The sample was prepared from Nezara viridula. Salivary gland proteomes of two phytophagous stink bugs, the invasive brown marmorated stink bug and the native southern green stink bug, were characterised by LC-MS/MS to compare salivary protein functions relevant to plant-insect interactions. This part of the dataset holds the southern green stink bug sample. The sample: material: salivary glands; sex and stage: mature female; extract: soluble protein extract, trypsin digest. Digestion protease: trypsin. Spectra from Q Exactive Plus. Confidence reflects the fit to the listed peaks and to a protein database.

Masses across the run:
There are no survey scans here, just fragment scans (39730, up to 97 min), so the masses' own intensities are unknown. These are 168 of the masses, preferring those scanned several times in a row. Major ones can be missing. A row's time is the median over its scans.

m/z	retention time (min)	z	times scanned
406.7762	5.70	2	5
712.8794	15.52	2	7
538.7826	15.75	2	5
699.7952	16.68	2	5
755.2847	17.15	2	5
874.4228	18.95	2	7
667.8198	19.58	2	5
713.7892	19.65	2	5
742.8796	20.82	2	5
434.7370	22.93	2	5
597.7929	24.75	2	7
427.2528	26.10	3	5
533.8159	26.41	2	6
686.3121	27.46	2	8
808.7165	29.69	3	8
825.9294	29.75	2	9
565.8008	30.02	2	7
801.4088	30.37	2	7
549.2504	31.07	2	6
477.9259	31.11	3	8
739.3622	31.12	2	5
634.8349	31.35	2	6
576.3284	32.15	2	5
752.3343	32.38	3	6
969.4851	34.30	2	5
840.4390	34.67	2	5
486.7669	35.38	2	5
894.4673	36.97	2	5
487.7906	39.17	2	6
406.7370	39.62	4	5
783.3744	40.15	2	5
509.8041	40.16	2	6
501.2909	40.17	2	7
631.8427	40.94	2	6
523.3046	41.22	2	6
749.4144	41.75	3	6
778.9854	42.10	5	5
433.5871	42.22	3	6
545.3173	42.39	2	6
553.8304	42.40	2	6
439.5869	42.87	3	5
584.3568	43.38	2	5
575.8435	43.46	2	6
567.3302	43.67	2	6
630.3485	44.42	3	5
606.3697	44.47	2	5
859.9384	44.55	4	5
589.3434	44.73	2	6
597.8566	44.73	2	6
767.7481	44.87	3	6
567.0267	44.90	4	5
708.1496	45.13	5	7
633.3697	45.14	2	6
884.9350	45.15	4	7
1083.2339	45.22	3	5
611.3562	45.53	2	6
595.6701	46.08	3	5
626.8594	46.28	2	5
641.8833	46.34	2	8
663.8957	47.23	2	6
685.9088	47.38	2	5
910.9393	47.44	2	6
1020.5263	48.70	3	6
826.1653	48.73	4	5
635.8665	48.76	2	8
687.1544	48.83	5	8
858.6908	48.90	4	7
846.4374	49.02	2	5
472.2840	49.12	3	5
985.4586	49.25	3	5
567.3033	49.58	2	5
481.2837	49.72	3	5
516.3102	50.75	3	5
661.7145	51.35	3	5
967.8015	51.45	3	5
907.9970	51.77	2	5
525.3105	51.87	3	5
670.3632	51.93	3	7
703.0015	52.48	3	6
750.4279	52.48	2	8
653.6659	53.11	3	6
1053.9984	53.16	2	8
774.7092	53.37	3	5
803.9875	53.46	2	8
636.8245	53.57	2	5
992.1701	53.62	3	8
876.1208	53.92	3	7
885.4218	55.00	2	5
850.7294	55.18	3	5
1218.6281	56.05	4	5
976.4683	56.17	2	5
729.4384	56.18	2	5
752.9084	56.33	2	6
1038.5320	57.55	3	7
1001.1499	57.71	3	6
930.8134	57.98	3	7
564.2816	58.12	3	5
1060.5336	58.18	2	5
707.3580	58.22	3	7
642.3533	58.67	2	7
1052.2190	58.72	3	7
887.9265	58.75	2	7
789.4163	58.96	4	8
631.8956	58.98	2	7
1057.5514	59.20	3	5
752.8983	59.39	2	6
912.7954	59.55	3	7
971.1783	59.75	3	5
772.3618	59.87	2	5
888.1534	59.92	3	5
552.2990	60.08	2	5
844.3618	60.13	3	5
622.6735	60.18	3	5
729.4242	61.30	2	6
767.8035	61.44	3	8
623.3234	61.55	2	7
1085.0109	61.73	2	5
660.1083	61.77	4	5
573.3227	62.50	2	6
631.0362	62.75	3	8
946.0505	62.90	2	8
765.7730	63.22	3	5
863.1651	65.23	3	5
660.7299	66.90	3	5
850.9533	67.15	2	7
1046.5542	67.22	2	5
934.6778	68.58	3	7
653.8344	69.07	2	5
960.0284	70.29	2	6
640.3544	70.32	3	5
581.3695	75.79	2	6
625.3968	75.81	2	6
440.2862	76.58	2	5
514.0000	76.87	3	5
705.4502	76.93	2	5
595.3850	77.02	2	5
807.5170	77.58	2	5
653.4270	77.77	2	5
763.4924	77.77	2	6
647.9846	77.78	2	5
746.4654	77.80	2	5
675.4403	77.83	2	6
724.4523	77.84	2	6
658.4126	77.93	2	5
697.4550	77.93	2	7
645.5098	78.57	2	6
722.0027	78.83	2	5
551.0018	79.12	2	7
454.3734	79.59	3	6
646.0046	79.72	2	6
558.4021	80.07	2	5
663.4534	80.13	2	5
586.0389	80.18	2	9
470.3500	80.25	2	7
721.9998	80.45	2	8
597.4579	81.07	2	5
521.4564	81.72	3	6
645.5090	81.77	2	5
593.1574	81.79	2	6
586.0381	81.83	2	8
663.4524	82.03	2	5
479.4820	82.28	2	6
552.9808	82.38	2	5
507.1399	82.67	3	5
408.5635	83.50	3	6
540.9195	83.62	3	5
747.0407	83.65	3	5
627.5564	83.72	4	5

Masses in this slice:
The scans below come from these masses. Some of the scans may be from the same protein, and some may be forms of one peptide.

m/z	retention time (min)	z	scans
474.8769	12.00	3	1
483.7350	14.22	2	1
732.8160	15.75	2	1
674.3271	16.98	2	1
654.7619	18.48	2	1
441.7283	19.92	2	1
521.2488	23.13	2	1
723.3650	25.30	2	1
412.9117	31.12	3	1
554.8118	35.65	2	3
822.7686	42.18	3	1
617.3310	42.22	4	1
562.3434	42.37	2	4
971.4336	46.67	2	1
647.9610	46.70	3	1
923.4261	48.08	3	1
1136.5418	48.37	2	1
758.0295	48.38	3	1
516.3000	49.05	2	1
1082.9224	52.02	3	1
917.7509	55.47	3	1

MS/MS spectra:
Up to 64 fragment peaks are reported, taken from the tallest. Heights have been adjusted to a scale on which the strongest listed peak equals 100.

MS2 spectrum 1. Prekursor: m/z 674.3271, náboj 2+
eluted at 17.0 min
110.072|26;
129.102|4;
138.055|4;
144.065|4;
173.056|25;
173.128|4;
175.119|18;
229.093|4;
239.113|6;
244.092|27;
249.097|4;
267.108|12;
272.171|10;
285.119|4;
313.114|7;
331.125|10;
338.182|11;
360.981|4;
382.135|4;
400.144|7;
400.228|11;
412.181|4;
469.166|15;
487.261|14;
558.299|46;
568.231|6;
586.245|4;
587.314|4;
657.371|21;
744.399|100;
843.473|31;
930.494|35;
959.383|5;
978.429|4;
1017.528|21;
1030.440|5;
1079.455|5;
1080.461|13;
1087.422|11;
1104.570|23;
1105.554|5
Ions assigned: [(173.06, "b2"), (175.12, "y1"), (244.09, "b3"), (272.17, "y2"), (313.11, "b4-H2O"), (331.13, "b4"), (400.14, "b5-H2O"), (400.23, "y4"), (487.26, "y5"), (558.30, "y6"), (586.25, "b7-H2O"), (657.37, "y7"), (744.40, "y8"), (843.47, "y9"), (930.49, "y10"), (1017.53, "y11"), (1104.57, "y12")]
First choice: DGASSSVSVASGAPR
ID confidence: 99%
Protein: Cullin family profile domain-containing protein (NEZAVI_LOCUS2782, A0A9P0E136)

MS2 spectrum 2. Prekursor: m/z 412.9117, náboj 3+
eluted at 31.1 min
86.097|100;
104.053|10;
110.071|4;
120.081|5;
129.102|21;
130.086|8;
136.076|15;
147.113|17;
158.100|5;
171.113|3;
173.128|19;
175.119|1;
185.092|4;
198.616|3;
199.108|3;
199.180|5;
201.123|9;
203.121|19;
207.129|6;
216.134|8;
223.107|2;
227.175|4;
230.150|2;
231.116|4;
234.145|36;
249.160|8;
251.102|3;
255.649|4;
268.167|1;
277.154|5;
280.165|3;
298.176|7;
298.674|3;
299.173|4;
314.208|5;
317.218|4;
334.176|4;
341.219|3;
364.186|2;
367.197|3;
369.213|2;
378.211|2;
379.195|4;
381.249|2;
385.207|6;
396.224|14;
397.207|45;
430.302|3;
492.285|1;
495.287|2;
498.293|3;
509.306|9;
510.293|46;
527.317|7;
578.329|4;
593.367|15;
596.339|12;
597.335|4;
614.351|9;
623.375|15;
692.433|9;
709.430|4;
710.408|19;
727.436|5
Ions assigned: [(86.10, "imm. L/I"), (129.10, "y1-H2O"), (130.09, "y1-NH3"), (136.08, "imm. Y"), (147.11, "y1"), (173.13, "int(SL-CO)"), (185.09, "int(PS)"), (198.62, "b4-H2O^2+"), (199.11, "y3^2+"), (199.18, "int(LL-CO)"), (201.12, "int(SL)"), (216.13, "y2-H2O"), (223.11, "int(YS-CO)"), (227.18, "int(LL)"), (230.15, "b2"), (234.15, "y2"), (249.16, "int(LY-CO)"), (251.10, "int(YS)"), (255.65, "y4^2+"), (277.15, "int(LY)"), (280.17, "int(PSL-H2O)"), (298.18, "int(PSL)"), (298.67, "b6-H2O^2+"), (314.21, "int(LSL)"), (364.19, "int(LYS)"), (379.20, "y3-H2O"), (385.21, "int(PSLS)"), (396.22, "b4-H2O"), (397.21, "y3"), (492.29, "y4-H2O"), (495.29, "y9-H2O^2+"), (498.29, "int(PSLSL)"), (509.31, "b5-H2O"), (510.29, "y4"), (527.32, "b5"), (596.34, "b6-H2O"), (614.35, "b6"), (623.38, "y5"), (709.43, "b7-H2O"), (710.41, "y6"), (727.44, "b7")]
First choice: KTPSLSLLYSK
ID confidence: 99%
Protein: Neuropeptide (NEZAVI_LOCUS12223, A0A9P0HKL1)
Likely co-fragmented peptide: MVYLGIK [z=2] - b2 231.12, y3 317.22, y4 430.30, y5 593.37, y6 692.43

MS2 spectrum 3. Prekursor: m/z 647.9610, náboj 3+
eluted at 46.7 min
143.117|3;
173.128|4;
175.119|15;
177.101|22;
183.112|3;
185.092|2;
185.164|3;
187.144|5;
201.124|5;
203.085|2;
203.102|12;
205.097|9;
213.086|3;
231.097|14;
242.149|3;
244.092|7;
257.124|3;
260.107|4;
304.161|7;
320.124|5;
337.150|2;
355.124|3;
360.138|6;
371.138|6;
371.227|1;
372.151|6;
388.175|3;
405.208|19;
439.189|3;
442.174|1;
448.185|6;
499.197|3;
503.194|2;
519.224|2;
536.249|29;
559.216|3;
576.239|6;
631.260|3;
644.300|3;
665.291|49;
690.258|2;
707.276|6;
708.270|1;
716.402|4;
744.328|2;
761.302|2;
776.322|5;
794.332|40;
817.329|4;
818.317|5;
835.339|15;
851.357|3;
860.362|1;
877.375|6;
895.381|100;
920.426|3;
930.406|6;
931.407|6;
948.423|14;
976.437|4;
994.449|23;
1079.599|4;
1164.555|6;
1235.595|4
Ions assigned: [(173.13, "int(VT-CO)"), (175.12, "y1"), (177.10, "a2"), (183.11, "int(VT-H2O)"), (201.12, "int(VT)"), (203.09, "int(MA)"), (203.10, "int(TE-CO)"), (205.10, "b2"), (213.09, "int(TE-H2O)"), (231.10, "int(TE)"), (242.15, "int(AGL)"), (244.09, "int(DQ)"), (257.12, "int(QQ)"), (260.11, "int(QM)"), (304.16, "y2"), (320.12, "b3"), (360.14, "int(TEE)"), (371.23, "int(GLVT)"), (372.15, "int(DQQ)"), (405.21, "y3"), (439.19, "y7-H2O^2+"), (448.19, "b4"), (503.19, "int(DQQM)"), (519.22, "y4-NH3"), (536.25, "y4"), (559.22, "b5-NH3"), (576.24, "b5"), (665.29, "y5"), (690.26, "b6-NH3"), (707.28, "b6"), (776.32, "y6-H2O"), (794.33, "y6"), (817.33, "b8-H2O"), (818.32, "b8-NH3"), (835.34, "b8"), (877.38, "y7-H2O"), (895.38, "y7"), (920.43, "a9"), (930.41, "b9-H2O"), (931.41, "b9-H2O iso1"), (948.42, "b9"), (976.44, "y8-H2O"), (994.45, "y8"), (1164.56, "y10"), (1235.60, "y11")]
First choice: GFDQQMAGLVTEEMTER
ID confidence: 99%
Protein: thioredoxin-disulfide reductase (NADPH) (NEZAVI_LOCUS10906, A0A9P0MR66)

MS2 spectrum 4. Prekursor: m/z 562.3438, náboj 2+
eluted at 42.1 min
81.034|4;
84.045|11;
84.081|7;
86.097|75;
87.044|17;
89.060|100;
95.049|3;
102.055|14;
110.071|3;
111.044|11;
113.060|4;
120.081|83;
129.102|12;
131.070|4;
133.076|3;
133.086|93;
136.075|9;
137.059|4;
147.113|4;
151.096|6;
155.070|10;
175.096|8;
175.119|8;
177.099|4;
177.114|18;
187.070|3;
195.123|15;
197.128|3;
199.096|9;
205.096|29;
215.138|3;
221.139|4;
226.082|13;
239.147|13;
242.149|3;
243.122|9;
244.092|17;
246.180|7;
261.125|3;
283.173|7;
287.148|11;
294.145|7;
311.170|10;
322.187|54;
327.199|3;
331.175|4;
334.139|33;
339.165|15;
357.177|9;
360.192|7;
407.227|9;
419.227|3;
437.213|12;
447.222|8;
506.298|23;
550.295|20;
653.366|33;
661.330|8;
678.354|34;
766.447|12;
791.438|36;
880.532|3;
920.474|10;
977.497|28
Ions assigned: nothing assigned
First choice: no peptide assigned
A peptide near this m/z would explain some peaks: FGELQLDFR [z=2] - y1 175.12, b2 205.10, y2 322.19, b3 334.14, y3 437.21, b4 447.22, y4 550.30, y5 678.35, y6 791.44

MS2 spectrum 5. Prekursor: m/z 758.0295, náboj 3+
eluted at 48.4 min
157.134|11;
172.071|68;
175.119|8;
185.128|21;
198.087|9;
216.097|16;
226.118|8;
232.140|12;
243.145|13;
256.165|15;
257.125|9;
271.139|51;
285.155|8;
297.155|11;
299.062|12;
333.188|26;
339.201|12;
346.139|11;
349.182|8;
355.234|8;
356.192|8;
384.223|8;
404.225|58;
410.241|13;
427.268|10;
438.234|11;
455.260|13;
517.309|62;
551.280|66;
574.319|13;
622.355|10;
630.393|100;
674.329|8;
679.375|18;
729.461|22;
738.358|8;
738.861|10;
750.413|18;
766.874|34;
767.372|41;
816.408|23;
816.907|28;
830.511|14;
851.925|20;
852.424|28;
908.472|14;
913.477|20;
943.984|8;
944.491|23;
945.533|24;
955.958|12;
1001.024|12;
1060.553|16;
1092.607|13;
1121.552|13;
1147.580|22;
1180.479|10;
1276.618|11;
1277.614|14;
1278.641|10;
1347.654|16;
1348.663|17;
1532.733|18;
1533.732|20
Ions assigned: [(175.12, "y1"), (198.09, "b2-H2O"), (216.10, "b2"), (232.14, "y2"), (297.16, "b3-H2O"), (333.19, "y3"), (404.23, "y4"), (517.31, "y5"), (630.39, "y6"), (729.46, "y7"), (830.51, "y8"), (945.53, "y9"), (1092.61, "y10"), (1180.48, "b11"), (1348.66, "y13-NH3")]
First choice: NTVDNSEFSGEFDTVLIATGR
ID confidence: 99%
Protein: thioredoxin-disulfide reductase (NADPH) (NEZAVI_LOCUS10906, A0A9P0MR66)

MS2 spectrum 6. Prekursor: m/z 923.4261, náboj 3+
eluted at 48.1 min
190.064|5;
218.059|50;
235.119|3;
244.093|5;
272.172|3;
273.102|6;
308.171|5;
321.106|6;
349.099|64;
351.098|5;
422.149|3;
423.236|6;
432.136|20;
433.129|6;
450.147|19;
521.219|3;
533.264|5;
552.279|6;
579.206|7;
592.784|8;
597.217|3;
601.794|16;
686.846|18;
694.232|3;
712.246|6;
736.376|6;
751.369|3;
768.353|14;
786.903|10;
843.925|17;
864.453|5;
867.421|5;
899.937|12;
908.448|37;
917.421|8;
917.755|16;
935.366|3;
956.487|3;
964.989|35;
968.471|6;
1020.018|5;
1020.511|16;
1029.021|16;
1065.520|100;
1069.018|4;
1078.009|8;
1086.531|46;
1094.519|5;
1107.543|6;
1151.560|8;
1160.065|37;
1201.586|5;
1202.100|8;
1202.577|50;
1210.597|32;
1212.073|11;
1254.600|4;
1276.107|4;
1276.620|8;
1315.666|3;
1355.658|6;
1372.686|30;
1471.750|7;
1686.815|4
Ions assigned: [(190.06, "a2"), (218.06, "b2"), (235.12, "int(HP)"), (244.09, "int(DQ)"), (308.17, "int(GIH)"), (321.11, "a3"), (349.10, "b3"), (422.15, "a4"), (423.24, "y3"), (432.14, "b4-H2O"), (450.15, "b4"), (533.26, "y9^2+"), (552.28, "y4"), (579.21, "b5-H2O"), (592.78, "y10-H2O^2+"), (597.22, "b5"), (601.79, "y10^2+"), (686.85, "y12^2+"), (694.23, "b6-H2O"), (712.25, "b6"), (736.38, "y13^2+"), (768.35, "y6"), (786.90, "y14^2+"), (843.93, "y15^2+"), (867.42, "y7"), (899.94, "y16-NH3^2+"), (908.45, "y16^2+"), (917.42, "p-H2O^3+"), (917.76, "p-NH3^3+"), (935.37, "b8-H2O"), (964.99, "y17^2+"), (968.47, "y8"), (1020.02, "y18-H2O^2+"), (1020.51, "y18-NH3^2+"), (1029.02, "y18^2+"), (1065.52, "y9"), (1078.01, "y19-NH3^2+"), (1086.53, "y19^2+"), (1151.56, "y20-NH3^2+"), (1160.07, "y20^2+"), (1201.59, "y21-H2O^2+"), (1202.58, "y10"), (1210.60, "y21^2+"), (1276.11, "y22^2+"), (1315.67, "y11"), (1355.66, "y12-NH3"), (1372.69, "y12"), (1471.75, "y13")]
First choice: C[Carbamidomethyl]GMTFDQLENTVGIHPTVSEEFTR
ID confidence: 99%
Protein: thioredoxin-disulfide reductase (NADPH) (NEZAVI_LOCUS10906, A0A9P0MR66)

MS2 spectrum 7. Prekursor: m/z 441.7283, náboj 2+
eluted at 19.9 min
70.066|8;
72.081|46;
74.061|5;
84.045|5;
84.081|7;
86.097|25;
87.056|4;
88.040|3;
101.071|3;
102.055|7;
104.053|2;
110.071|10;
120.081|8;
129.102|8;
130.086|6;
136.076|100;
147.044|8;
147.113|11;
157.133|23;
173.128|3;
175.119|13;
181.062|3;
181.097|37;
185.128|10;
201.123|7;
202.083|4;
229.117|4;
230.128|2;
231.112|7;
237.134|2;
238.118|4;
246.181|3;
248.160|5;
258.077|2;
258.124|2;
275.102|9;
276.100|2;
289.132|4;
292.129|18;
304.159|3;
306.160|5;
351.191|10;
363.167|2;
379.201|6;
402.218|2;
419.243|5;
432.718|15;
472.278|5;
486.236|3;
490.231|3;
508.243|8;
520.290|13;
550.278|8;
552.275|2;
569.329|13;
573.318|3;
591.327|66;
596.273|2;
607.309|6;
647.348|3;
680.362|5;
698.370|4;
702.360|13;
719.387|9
Ions assigned: [(74.06, "imm. T"), (84.05, "imm. Q-NH3"), (86.10, "imm. L/I"), (101.07, "imm. Q"), (104.05, "imm. M"), (136.08, "imm. Y"), (175.12, "y1"), (275.10, "b2-NH3"), (289.13, "y2-NH3"), (292.13, "b2"), (306.16, "y2"), (351.19, "y6-H2O^2+"), (363.17, "b3"), (402.22, "y3-NH3"), (419.24, "y3"), (520.29, "y4"), (573.32, "y5-H2O"), (591.33, "y5"), (702.36, "y6-NH3"), (719.39, "y6")]
First choice: YQATLMR
ID confidence: 90%
Competing matches: YQATIMR, 10%
Protein: NADH dehydrogenase [ubiquinone] 1 beta subcomplex subunit 9 (NEZAVI_LOCUS4619, A0A9P0E9F2)

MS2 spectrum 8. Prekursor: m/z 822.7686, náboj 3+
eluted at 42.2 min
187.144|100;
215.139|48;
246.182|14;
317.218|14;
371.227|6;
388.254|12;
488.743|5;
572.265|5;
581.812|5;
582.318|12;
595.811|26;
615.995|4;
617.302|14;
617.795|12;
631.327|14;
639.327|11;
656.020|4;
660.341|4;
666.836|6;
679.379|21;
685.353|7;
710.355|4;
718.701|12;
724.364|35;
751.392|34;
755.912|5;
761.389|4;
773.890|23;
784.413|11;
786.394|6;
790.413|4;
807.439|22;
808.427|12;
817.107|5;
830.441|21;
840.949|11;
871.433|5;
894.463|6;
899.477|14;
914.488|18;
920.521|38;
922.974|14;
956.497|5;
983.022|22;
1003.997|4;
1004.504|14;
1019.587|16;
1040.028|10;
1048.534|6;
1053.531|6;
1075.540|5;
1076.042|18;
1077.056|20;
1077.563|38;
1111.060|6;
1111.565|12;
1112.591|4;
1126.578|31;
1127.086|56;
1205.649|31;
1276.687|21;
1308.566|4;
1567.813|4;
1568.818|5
Ions assigned: [(187.14, "a2"), (215.14, "b2"), (246.18, "y2"), (317.22, "y3"), (371.23, "b4"), (388.25, "y4"), (595.81, "b11^2+"), (631.33, "b12^2+"), (639.33, "b6"), (679.38, "y7"), (724.36, "b14^2+"), (751.39, "y22^3+"), (755.91, "y15^2+"), (773.89, "b15^2+"), (784.41, "y16^2+"), (786.39, "b7"), (790.41, "y8-NH3"), (807.44, "y8"), (830.44, "b16^2+"), (840.95, "y17^2+"), (894.46, "b17^2+"), (899.48, "b8"), (914.49, "y18^2+"), (920.52, "y9"), (922.97, "b18^2+"), (956.50, "b9"), (983.02, "y19^2+"), (1004.50, "b19^2+"), (1019.59, "y10"), (1040.03, "b20^2+"), (1048.53, "y20^2+"), (1075.54, "b21^2+"), (1077.06, "y21^2+"), (1077.56, "y21^2+ iso1"), (1111.06, "b22^2+"), (1111.57, "b22^2+ iso1"), (1126.58, "y22^2+"), (1127.09, "y22^2+ iso1"), (1205.65, "y12"), (1276.69, "y13"), (1567.81, "y16"), (1568.82, "y16 iso1")]
First choice: TIVGMHFIGPHAGEVIQGYAAAVK
ID confidence: 99%
Protein: thioredoxin-disulfide reductase (NADPH) (NEZAVI_LOCUS10906, A0A9P0MR66)

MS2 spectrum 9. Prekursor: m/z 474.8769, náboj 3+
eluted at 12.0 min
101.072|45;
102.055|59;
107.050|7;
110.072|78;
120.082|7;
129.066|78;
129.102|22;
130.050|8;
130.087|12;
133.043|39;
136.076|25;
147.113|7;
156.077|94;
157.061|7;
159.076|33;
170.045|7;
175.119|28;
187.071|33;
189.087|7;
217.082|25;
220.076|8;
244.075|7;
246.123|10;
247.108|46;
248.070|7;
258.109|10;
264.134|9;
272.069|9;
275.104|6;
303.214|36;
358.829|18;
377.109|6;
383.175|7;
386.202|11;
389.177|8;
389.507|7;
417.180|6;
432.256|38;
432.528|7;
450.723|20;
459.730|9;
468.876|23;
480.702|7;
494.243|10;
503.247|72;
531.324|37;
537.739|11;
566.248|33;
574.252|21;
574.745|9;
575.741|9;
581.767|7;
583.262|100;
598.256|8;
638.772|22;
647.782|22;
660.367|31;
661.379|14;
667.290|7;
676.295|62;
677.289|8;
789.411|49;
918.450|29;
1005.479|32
Ions assigned: [(101.07, "a1"), (110.07, "imm. H"), (136.08, "imm. Y"), (156.08, "y1"), (264.13, "a2"), (275.10, "b2-NH3"), (358.83, "y9^3+"), (468.88, "p-H2O^3+"), (480.70, "y8-NH3^2+"), (537.74, "y9^2+"), (566.25, "y10^2+"), (575.74, "b10-H2O^2+"), (598.26, "y5"), (638.77, "y11-H2O^2+"), (647.78, "y11^2+")]
First choice: QYGPQNHNDNVH
ID confidence: 90%
Protein: NADH dehydrogenase [ubiquinone] 1 beta subcomplex subunit 9 (NEZAVI_LOCUS4619, A0A9P0E9F2)

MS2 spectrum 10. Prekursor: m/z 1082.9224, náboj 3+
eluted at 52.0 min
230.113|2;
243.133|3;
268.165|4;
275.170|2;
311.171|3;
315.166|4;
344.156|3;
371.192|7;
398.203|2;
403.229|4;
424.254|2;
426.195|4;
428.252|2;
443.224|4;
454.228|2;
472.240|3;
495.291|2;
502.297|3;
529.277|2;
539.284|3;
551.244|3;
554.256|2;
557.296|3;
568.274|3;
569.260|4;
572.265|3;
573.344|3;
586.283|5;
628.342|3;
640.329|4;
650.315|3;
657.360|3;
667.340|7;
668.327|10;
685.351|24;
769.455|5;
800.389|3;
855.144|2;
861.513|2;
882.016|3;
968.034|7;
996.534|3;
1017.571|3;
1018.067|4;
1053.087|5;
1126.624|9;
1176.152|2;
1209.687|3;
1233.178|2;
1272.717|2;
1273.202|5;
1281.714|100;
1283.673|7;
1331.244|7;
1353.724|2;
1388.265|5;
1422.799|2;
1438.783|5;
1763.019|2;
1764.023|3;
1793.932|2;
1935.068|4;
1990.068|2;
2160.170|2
Ions assigned: [(230.11, "int(QT)"), (243.13, "b2"), (268.17, "int(PVA)"), (275.17, "y3"), (311.17, "int(NVP)"), (315.17, "int(TNV)"), (344.16, "int(QTN)"), (371.19, "b3"), (403.23, "y4"), (443.22, "int(QTNV)"), (454.23, "b4-H2O"), (472.24, "b4"), (495.29, "int(PVAVQ)"), (502.30, "y5"), (529.28, "int(PNVFA)"), (568.27, "b5-H2O"), (569.26, "b5-NH3"), (586.28, "b5"), (628.34, "int(PNVFAV)"), (657.36, "a6"), (667.34, "b6-H2O"), (668.33, "b6-NH3"), (685.35, "b6"), (769.46, "y8"), (882.02, "y17^2+"), (968.03, "y19^2+"), (1017.57, "y20^2+"), (1018.07, "y20^2+ iso1"), (1053.09, "y21^2+"), (1126.62, "y22^2+"), (1176.15, "y23^2+"), (1209.69, "y12"), (1233.18, "y24^2+"), (1273.20, "y25-NH3^2+"), (1281.71, "y25^2+"), (1331.24, "y26^2+"), (1388.27, "y27^2+"), (1422.80, "y14"), (1438.78, "y28^2+"), (1763.02, "y17"), (1764.02, "y17 iso1"), (1935.07, "y19")]
First choice: LEQTNVPNVFAVGDVLQGRPELTPVAVQAGK
ID confidence: 99%
Protein: thioredoxin-disulfide reductase (NADPH) (NEZAVI_LOCUS10906, A0A9P0MR66)

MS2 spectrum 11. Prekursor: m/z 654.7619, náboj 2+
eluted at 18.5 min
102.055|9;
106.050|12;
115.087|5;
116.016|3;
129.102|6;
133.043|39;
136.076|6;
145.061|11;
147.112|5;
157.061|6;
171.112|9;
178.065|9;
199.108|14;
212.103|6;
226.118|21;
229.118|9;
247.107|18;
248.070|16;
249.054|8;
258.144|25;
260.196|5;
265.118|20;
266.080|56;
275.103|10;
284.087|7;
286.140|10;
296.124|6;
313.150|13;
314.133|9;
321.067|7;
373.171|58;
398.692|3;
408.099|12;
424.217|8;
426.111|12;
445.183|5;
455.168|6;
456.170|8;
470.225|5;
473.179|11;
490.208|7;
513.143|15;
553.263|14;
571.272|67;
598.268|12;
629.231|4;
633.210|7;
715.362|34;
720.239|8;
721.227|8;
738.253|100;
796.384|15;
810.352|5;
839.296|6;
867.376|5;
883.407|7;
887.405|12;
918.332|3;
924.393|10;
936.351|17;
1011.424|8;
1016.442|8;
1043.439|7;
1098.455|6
Ions assigned: [(106.05, "y1"), (133.04, "imm. C(cam)"), (145.06, "b2"), (171.11, "int(GL)"), (199.11, "int(PT)"), (226.12, "int(PQ)"), (229.12, "int(LD)"), (248.07, "y2-H2O"), (258.14, "b3"), (266.08, "y2"), (286.14, "int(GLD)"), (296.12, "int(DPT-H2O)"), (313.15, "int(PQS)"), (314.13, "int(DPT)"), (321.07, "int(C[Carbamidomethyl]C[Carbamidomethyl])"), (373.17, "b4"), (408.10, "y3-H2O"), (424.22, "int(PTPQ)"), (426.11, "y3"), (470.23, "b5"), (473.18, "int(PQSC[Carbamidomethyl])"), (513.14, "y4"), (553.26, "b6-H2O"), (571.27, "b6"), (633.21, "int(PQSC[Carbamidomethyl]C[Carbamidomethyl])"), (720.24, "y6-H2O"), (721.23, "y6-NH3"), (738.25, "y6"), (796.38, "b8"), (839.30, "y7"), (883.41, "b9"), (936.35, "y8"), (1043.44, "b10")]
First choice: SGLDPTPQSC[Carbamidomethyl]C[Carbamidomethyl]S
ID confidence: 99%
Protein: thioredoxin-disulfide reductase (NADPH) (NEZAVI_LOCUS10906, A0A9P0MR66)
Likely co-fragmented peptide: NPSSGGGDMQGFR [z=2] - b2 212.10, y7 810.35, y8 867.38, y9 924.39, y10 1011.42, y11 1098.46

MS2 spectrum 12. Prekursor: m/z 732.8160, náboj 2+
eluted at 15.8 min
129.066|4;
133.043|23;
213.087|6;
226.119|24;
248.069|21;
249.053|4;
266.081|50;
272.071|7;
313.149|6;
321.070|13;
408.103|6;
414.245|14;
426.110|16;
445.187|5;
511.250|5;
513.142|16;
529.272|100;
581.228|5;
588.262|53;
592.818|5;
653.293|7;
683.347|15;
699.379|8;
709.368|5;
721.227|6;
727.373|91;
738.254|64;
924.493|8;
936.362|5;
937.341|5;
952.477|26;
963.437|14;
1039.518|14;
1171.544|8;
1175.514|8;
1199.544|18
Relative to scan 11, the neutral mass is about 156.11 Da heavier. The peaks in common include scan 11's y2, y3, y4, y6 and y8. Moved by the same mass: scan 11's b3 to 414.25 (b4 here), b4 to 529.27 (b5 here), b6 to 727.37 (b7 here), b8 to 952.48 (b9 here), b9 to 1039.52 (b10 here).
Ions assigned: [(133.04, "imm. C(cam)"), (213.09, "int(DP)"), (226.12, "int(PQ)"), (248.07, "y2-H2O"), (266.08, "y2"), (313.15, "int(PQS)"), (321.07, "int(C[Carbamidomethyl]C[Carbamidomethyl])"), (408.10, "y3-H2O"), (414.25, "b4"), (426.11, "y3"), (511.25, "int(PTPQS)"), (513.14, "y4"), (529.27, "b5"), (699.38, "a7"), (709.37, "b7-H2O"), (721.23, "y6-NH3"), (727.37, "b7"), (738.25, "y6"), (924.49, "a9"), (936.36, "y8"), (952.48, "b9"), (1039.52, "b10"), (1171.54, "a11"), (1199.54, "b11")]
First choice: RSGLDPTPQSC[Carbamidomethyl]C[Carbamidomethyl]S
ID confidence: 99%
Protein: thioredoxin-disulfide reductase (NADPH) (NEZAVI_LOCUS10906, A0A9P0MR66)

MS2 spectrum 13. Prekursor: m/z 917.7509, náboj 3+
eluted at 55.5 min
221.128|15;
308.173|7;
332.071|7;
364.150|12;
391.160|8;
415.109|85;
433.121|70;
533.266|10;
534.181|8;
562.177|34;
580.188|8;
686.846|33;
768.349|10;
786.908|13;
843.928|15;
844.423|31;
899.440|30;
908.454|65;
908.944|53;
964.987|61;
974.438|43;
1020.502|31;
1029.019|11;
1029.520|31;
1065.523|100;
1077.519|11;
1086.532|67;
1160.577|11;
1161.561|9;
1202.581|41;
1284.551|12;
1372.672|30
Against scan 6, the neutral mass is about 17.03 Da lighter. Recurring here: scan 6's y12, y12^2+, y14^2+, y15^2+, y16^2+, y17^2+, y18^2+ and y19^2+. Moved by the same mass: that scan's b3 to 332.07, b4 to 433.12, b5 to 580.19.
Ions assigned: [(308.17, "int(GIH)"), (332.07, "b3"), (364.15, "int(TFD)"), (391.16, "int(FDQ)"), (415.11, "b4-H2O"), (433.12, "b4"), (533.27, "y9^2+"), (562.18, "b5-H2O"), (580.19, "b5"), (686.85, "y12^2+"), (768.35, "y6"), (786.91, "y14^2+"), (843.93, "y15^2+"), (899.44, "y16-H2O^2+"), (908.45, "y16^2+"), (964.99, "y17^2+"), (1020.50, "y18-NH3^2+"), (1029.02, "y18^2+"), (1065.52, "y9"), (1077.52, "y19-H2O^2+"), (1086.53, "y19^2+"), (1202.58, "y10"), (1372.67, "y12")]
First choice: C[Pyro-carbamidomethyl]GMTFDQLENTVGIHPTVSEEFTR
ID confidence: 70%
Protein: thioredoxin-disulfide reductase (NADPH) (NEZAVI_LOCUS10906, A0A9P0MR66), if the peptide is right

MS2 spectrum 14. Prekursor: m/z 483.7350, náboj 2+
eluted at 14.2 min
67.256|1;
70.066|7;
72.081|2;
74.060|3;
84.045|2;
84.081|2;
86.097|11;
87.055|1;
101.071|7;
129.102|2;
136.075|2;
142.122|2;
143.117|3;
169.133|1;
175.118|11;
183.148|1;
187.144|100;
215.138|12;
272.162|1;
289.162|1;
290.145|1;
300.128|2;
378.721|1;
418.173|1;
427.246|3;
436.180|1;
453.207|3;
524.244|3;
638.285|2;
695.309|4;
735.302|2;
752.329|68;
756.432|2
Ions assigned: [(74.06, "a1"), (86.10, "imm. L/I"), (87.06, "imm. N"), (136.08, "imm. Y"), (175.12, "y1"), (187.14, "a2"), (215.14, "b2"), (272.16, "b3"), (290.15, "y2"), (300.13, "int(GGNA)"), (436.18, "y3-NH3"), (453.21, "y3"), (524.24, "y4"), (638.29, "y5"), (695.31, "y6"), (735.30, "y7-NH3"), (752.33, "y7")]
First choice: TIGGNAYDR
ID confidence: 99%
Protein: NADH dehydrogenase [ubiquinone] 1 beta subcomplex subunit 9 (NEZAVI_LOCUS4619, A0A9P0E9F2)

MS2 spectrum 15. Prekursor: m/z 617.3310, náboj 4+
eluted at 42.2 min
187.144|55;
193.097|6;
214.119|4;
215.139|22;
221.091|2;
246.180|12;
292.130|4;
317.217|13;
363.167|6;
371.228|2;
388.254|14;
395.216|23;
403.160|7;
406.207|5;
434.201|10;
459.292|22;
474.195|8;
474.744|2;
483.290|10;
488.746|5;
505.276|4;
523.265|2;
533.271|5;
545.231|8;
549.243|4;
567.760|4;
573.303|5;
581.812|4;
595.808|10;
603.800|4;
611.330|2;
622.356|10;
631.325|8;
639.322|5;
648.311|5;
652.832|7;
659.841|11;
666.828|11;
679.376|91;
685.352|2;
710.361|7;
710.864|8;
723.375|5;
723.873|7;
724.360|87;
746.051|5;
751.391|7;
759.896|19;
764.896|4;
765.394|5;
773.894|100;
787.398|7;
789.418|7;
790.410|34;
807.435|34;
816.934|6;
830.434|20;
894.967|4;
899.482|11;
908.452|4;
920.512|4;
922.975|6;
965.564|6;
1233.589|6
The same neutral mass as scan 8, at another charge and at about the same time. Shared peaks include that scan's b18^2+, y2, y3, y4, y7, y8, y9 and y22^3+.
Ions assigned: [(187.14, "a2"), (193.10, "int(GY-CO)"), (214.12, "int(AAA)"), (215.14, "b2"), (221.09, "int(GY)"), (246.18, "y2"), (292.13, "int(GYA)"), (317.22, "y3"), (363.17, "int(GYAA)"), (371.23, "b4"), (388.25, "y4"), (459.29, "y5"), (595.81, "b11^2+"), (611.33, "a6"), (622.36, "y6"), (631.33, "b12^2+"), (639.32, "b6"), (659.84, "b13^2+"), (679.38, "y7"), (724.36, "b14^2+"), (751.39, "y22^3+"), (764.90, "b15-H2O^2+"), (765.39, "b15-H2O^2+ iso1"), (773.89, "b15^2+"), (790.41, "y8-NH3"), (807.44, "y8"), (830.43, "b16^2+"), (899.48, "b8"), (920.51, "y9"), (922.98, "b18^2+")]
First choice: TIVGMHFIGPHAGEVIQGYAAAVK
ID confidence: 99%
Protein: thioredoxin-disulfide reductase (NADPH) (NEZAVI_LOCUS10906, A0A9P0MR66)

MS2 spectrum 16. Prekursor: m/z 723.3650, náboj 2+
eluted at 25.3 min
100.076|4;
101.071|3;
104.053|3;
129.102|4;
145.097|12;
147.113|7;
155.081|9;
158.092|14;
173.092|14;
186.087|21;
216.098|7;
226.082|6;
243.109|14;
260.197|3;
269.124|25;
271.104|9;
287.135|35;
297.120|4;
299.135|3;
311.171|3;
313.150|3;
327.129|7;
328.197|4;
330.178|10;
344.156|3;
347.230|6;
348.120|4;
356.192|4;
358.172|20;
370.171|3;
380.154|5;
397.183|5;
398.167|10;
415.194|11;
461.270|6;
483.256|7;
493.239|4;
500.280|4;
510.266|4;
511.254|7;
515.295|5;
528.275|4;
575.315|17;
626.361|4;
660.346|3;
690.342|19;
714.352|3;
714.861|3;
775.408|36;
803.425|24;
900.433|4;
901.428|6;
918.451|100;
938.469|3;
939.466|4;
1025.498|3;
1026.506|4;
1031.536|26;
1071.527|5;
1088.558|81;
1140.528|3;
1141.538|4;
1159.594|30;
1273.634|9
Ions assigned: [(129.10, "y1-H2O"), (145.10, "a2"), (147.11, "y1"), (155.08, "b2-H2O"), (158.09, "int(NA-CO)"), (173.09, "b2"), (186.09, "int(NA)"), (216.10, "int(TN)"), (243.11, "int(NAG)"), (260.20, "y2"), (269.12, "b3-H2O"), (287.14, "b3"), (330.18, "a4"), (344.16, "int(TNAG)"), (347.23, "y3"), (356.19, "int(NAGI)"), (358.17, "b4"), (397.18, "b5-H2O"), (398.17, "b5-NH3"), (415.19, "b5"), (461.27, "y4"), (500.28, "a6"), (510.27, "b6-H2O"), (511.25, "b6-NH3"), (528.28, "b6"), (575.32, "y5"), (690.34, "y6"), (714.35, "p-H2O^2+"), (714.86, "p-H2O^2+ iso1"), (803.43, "y7"), (901.43, "y8-NH3"), (918.45, "y8"), (1031.54, "y9"), (1071.53, "y10-NH3"), (1088.56, "y10"), (1159.59, "y11"), (1273.63, "y12")]
First choice: ATNAGIDLDNNSLK
ID confidence: 99%
Protein: thioredoxin-disulfide reductase (NADPH) (NEZAVI_LOCUS10906, A0A9P0MR66)
Likely co-fragmented peptide: ATMDSYPYPTAAR [z=2] - y5 515.30, y7 775.41, y8 938.47, y9 1025.50, y10 1140.53

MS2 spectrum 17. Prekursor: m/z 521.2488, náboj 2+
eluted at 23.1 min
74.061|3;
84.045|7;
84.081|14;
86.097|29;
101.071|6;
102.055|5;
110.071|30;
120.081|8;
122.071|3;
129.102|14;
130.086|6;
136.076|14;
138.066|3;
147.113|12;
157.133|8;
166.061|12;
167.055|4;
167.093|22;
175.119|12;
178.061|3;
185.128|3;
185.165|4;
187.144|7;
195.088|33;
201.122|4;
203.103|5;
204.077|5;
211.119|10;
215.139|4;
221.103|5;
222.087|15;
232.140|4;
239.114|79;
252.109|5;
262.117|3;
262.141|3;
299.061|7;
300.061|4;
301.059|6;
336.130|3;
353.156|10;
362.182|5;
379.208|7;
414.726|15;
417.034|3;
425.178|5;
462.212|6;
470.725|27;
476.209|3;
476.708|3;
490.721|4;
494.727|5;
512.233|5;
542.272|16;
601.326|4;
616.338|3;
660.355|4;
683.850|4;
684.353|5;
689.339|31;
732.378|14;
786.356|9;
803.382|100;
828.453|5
Ions assigned: [(74.06, "a1"), (110.07, "imm. H"), (120.08, "imm. F"), (136.08, "imm. Y"), (175.12, "y1"), (211.12, "a2"), (221.10, "b2-H2O"), (232.14, "y2"), (239.11, "b2"), (252.11, "int(HN)"), (262.12, "int(NF)"), (336.13, "b3-NH3"), (353.16, "b3"), (362.18, "y3-NH3"), (379.21, "y3"), (425.18, "int(NFY)"), (462.21, "y7-NH3^2+"), (470.73, "y7^2+"), (542.27, "y4"), (689.34, "y5"), (786.36, "y6-NH3"), (803.38, "y6")]
First choice: THNFYFGR
ID confidence: 99%
Protein: Neuropeptide (NEZAVI_LOCUS12223, A0A9P0HKL1)

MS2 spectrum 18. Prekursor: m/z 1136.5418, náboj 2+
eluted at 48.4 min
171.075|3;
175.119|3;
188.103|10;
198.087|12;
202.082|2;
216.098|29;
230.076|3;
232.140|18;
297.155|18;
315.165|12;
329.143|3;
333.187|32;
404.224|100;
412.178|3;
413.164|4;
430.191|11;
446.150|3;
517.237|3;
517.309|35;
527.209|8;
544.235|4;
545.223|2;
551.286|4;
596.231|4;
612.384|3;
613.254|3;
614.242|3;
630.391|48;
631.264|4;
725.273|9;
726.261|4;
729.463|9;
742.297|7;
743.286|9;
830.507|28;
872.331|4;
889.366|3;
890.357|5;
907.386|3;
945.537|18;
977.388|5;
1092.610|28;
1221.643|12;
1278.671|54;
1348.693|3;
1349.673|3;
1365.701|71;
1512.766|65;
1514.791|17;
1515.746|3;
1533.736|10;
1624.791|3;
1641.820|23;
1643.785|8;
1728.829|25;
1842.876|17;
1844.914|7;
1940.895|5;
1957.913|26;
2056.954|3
The same neutral mass as scan 5, in a different charge state and at about the same time. Recurring here: that scan's y3, y4, y5, y6, y7, y8, y9 and y10.
Ions assigned: [(175.12, "y1"), (188.10, "a2"), (198.09, "b2-H2O"), (202.08, "int(NS)"), (216.10, "b2"), (230.08, "int(DN)"), (232.14, "y2"), (297.16, "b3-H2O"), (315.17, "b3"), (329.14, "int(VDN)"), (333.19, "y3"), (404.22, "y4"), (412.18, "b4-H2O"), (413.16, "b4-NH3"), (430.19, "b4"), (446.15, "int(DNSE)"), (517.31, "y5"), (527.21, "b5-NH3"), (544.24, "b5"), (612.38, "y6-H2O"), (613.25, "b6-H2O"), (614.24, "b6-NH3"), (630.39, "y6"), (631.26, "b6"), (729.46, "y7"), (742.30, "b7-H2O"), (743.29, "b7-NH3"), (830.51, "y8"), (889.37, "b8-H2O"), (890.36, "b8-NH3"), (907.39, "b8"), (945.54, "y9"), (977.39, "b9-NH3"), (1092.61, "y10"), (1221.64, "y11"), (1278.67, "y12"), (1365.70, "y13"), (1512.77, "y14"), (1624.79, "y15-NH3"), (1641.82, "y15"), (1728.83, "y16"), (1842.88, "y17"), (1940.90, "y18-NH3"), (1957.91, "y18"), (2056.95, "y19")]
First choice: NTVDNSEFSGEFDTVLIATGR
ID confidence: 99%
Protein: thioredoxin-disulfide reductase (NADPH) (NEZAVI_LOCUS10906, A0A9P0MR66)

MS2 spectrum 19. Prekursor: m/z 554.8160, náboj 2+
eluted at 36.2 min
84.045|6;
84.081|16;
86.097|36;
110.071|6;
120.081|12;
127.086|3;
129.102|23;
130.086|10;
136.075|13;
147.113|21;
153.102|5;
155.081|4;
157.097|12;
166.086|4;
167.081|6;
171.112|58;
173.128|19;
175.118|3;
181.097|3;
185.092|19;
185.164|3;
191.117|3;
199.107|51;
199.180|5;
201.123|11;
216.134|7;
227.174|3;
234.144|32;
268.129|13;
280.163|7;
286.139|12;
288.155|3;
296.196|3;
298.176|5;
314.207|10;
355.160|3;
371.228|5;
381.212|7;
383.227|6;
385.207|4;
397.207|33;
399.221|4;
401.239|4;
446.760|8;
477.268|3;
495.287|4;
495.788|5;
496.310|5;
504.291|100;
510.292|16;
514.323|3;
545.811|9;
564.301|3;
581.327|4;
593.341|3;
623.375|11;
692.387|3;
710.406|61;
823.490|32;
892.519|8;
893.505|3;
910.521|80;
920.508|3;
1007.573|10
Compared with scan 2, this peptide measures about 128.10 Da lighter. The peaks in common include that scan's y1, y2, y3, y4, y5 and y6. Shifted by that mass: that scan's b5 to 399.22 (b4 here).
Ions assigned: [(84.08, "imm. K-NH3"), (86.10, "imm. L/I"), (129.10, "y1-H2O"), (130.09, "y1-NH3"), (136.08, "imm. Y"), (147.11, "y1"), (157.10, "int(PS-CO)"), (167.08, "int(PS-H2O)"), (171.11, "a2"), (173.13, "int(SL-CO)"), (181.10, "b2-H2O"), (185.09, "int(PS)"), (199.11, "b2"), (199.18, "int(LL-CO)"), (201.12, "int(SL)"), (216.13, "y2-H2O"), (227.17, "int(LL)"), (234.14, "y2"), (268.13, "b3-H2O"), (280.16, "int(PSL-H2O)"), (286.14, "b3"), (288.16, "int(SLS)"), (296.20, "int(LSL-H2O)"), (298.18, "int(PSL)"), (314.21, "int(LSL)"), (371.23, "a4"), (381.21, "b4-H2O"), (385.21, "int(PSLS)"), (397.21, "y3"), (399.22, "b4"), (401.24, "int(SLSL)"), (446.76, "y8-H2O^2+"), (477.27, "int(SLLY)"), (495.29, "y9-H2O^2+"), (495.79, "y9-H2O^2+ iso1"), (504.29, "y9^2+"), (510.29, "y4"), (545.81, "p-H2O^2+"), (581.33, "b6-H2O"), (623.38, "y5"), (710.41, "y6"), (823.49, "y7"), (892.52, "y8-H2O"), (910.52, "y8"), (1007.57, "y9")]
First choice: TPSLSLLYSK
ID confidence: 99%
Protein: Neuropeptide (NEZAVI_LOCUS12223, A0A9P0HKL1)

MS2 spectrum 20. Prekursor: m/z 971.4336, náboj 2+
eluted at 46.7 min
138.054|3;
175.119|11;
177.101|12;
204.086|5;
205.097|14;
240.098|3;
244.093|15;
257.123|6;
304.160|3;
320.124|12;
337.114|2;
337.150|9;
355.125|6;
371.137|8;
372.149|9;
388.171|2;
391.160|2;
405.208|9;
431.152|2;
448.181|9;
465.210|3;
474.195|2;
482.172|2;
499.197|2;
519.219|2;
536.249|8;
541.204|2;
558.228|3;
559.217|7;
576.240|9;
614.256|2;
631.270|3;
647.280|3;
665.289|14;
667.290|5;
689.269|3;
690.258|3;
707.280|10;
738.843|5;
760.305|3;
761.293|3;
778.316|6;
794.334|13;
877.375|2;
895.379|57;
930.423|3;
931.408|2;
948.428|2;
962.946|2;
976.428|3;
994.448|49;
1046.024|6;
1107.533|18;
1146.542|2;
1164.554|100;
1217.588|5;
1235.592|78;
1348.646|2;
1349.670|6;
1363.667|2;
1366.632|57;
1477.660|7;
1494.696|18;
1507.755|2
Same neutral mass as scan 3, at another charge and at about the same time. Shared peaks include scan 3's y3, y4, y5, y6, y7, y8, y10 and y11.
Ions assigned: [(175.12, "y1"), (177.10, "a2"), (205.10, "b2"), (244.09, "int(DQ)"), (257.12, "int(QQ)"), (304.16, "y2"), (320.12, "b3"), (372.15, "int(DQQ)"), (391.16, "int(FDQ)"), (405.21, "y3"), (431.15, "b4-NH3"), (448.18, "b4"), (519.22, "y4-NH3"), (536.25, "y4"), (558.23, "b5-H2O"), (559.22, "b5-NH3"), (576.24, "b5"), (647.28, "y5-H2O"), (665.29, "y5"), (689.27, "b6-H2O"), (690.26, "b6-NH3"), (707.28, "b6"), (738.84, "y13-H2O^2+"), (760.31, "b7-H2O"), (761.29, "b7-NH3"), (778.32, "b7"), (794.33, "y6"), (877.38, "y7-H2O"), (895.38, "y7"), (948.43, "b9"), (994.45, "y8"), (1107.53, "y9"), (1146.54, "y10-H2O"), (1164.55, "y10"), (1217.59, "y11-H2O"), (1235.59, "y11"), (1366.63, "y12"), (1477.66, "y13-NH3"), (1494.70, "y13")]
First choice: GFDQQMAGLVTEEMTER
ID confidence: 99%
Protein: thioredoxin-disulfide reductase (NADPH) (NEZAVI_LOCUS10906, A0A9P0MR66)

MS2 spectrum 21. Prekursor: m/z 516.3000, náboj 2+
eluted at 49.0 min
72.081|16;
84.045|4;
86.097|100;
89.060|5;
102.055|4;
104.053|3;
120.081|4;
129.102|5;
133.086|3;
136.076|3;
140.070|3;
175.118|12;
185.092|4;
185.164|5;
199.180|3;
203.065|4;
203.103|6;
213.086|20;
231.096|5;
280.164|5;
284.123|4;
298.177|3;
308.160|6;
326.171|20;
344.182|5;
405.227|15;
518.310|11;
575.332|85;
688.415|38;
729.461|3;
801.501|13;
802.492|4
Ions assigned: [(72.08, "imm. V"), (84.05, "imm. E-H2O"), (86.10, "imm. L/I"), (102.06, "a1"), (104.05, "imm. M"), (175.12, "y1"), (203.10, "a2"), (213.09, "b2-H2O"), (231.10, "b2"), (326.17, "b3-H2O"), (344.18, "b3"), (405.23, "y3"), (518.31, "y4"), (575.33, "y5"), (688.42, "y6"), (801.50, "y7")]
First choice: ETLLGLVMR
ID confidence: 99%
Protein: Cullin family profile domain-containing protein (NEZAVI_LOCUS2782, A0A9P0E136)

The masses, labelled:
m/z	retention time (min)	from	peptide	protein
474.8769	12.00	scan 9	QYGPQNHNDNVH	NADH dehydrogenase [ubiquinone] 1 beta subcomplex subunit 9 (A0A9P0E9F2)
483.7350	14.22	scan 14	TIGGNAYDR	NADH dehydrogenase [ubiquinone] 1 beta subcomplex subunit 9 (A0A9P0E9F2)
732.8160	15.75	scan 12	RSGLDPTPQSC[Carbamidomethyl]C[Carbamidomethyl]S	thioredoxin-disulfide reductase (NADPH) (A0A9P0MR66)
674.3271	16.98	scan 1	DGASSSVSVASGAPR	Cullin family profile domain-containing protein (A0A9P0E136)
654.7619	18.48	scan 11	SGLDPTPQSC[Carbamidomethyl]C[Carbamidomethyl]S	thioredoxin-disulfide reductase (NADPH) (A0A9P0MR66)
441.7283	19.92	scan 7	YQATLMR	NADH dehydrogenase [ubiquinone] 1 beta subcomplex subunit 9 (A0A9P0E9F2)
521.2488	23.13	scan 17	THNFYFGR	Neuropeptide (A0A9P0HKL1)
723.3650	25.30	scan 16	ATNAGIDLDNNSLK	thioredoxin-disulfide reductase (NADPH) (A0A9P0MR66)
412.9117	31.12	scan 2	KTPSLSLLYSK	Neuropeptide (A0A9P0HKL1)
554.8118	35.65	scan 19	TPSLSLLYSK	Neuropeptide (A0A9P0HKL1)
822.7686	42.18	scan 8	TIVGMHFIGPHAGEVIQGYAAAVK	thioredoxin-disulfide reductase (NADPH) (A0A9P0MR66)
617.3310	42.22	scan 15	TIVGMHFIGPHAGEVIQGYAAAVK	thioredoxin-disulfide reductase (NADPH) (A0A9P0MR66)
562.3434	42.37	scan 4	not assigned	-
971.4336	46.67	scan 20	GFDQQMAGLVTEEMTER	thioredoxin-disulfide reductase (NADPH) (A0A9P0MR66)
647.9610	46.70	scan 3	GFDQQMAGLVTEEMTER	thioredoxin-disulfide reductase (NADPH) (A0A9P0MR66)
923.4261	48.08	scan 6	C[Carbamidomethyl]GMTFDQLENTVGIHPTVSEEFTR	thioredoxin-disulfide reductase (NADPH) (A0A9P0MR66)
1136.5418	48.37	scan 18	NTVDNSEFSGEFDTVLIATGR	thioredoxin-disulfide reductase (NADPH) (A0A9P0MR66)
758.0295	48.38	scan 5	NTVDNSEFSGEFDTVLIATGR	thioredoxin-disulfide reductase (NADPH) (A0A9P0MR66)
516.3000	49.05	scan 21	ETLLGLVMR	Cullin family profile domain-containing protein (A0A9P0E136)
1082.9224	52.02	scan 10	LEQTNVPNVFAVGDVLQGRPELTPVAVQAGK	thioredoxin-disulfide reductase (NADPH) (A0A9P0MR66)
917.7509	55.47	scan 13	C[Pyro-carbamidomethyl]GMTFDQLENTVGIHPTVSEEFTR (uncertain)	thioredoxin-disulfide reductase (NADPH) (A0A9P0MR66), if the peptide is right

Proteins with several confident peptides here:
- Scans 1 and 21: 2 peptides of Cullin family profile domain-containing protein (NEZAVI_LOCUS2782, A0A9P0E136). These scans cover residues 174-182 and 587-601 of its 780 residues.
- Scans 2, 17 and 19: 3 peptides of Neuropeptide (NEZAVI_LOCUS12223, A0A9P0HKL1). These scans cover residues 32-50 of its 132 residues.
- Scans 3, 5, 6, 8, 10, 11, 12, 15, 16, 18 and 20: 8 peptides of thioredoxin-disulfide reductase (NADPH) (NEZAVI_LOCUS10906, A0A9P0MR66). These scans cover residues 265-281, 308-328, 337-350, 355-385, 468-515 and 521-533 of its 533 residues. Scan 13 may belong here too.
- Scans 7, 9 and 14: 3 peptides of NADH dehydrogenase [ubiquinone] 1 beta subcomplex subunit 9 (NEZAVI_LOCUS4619, A0A9P0E9F2). These scans cover residues 39-45, 85-93 and 134-145 of its 145 residues.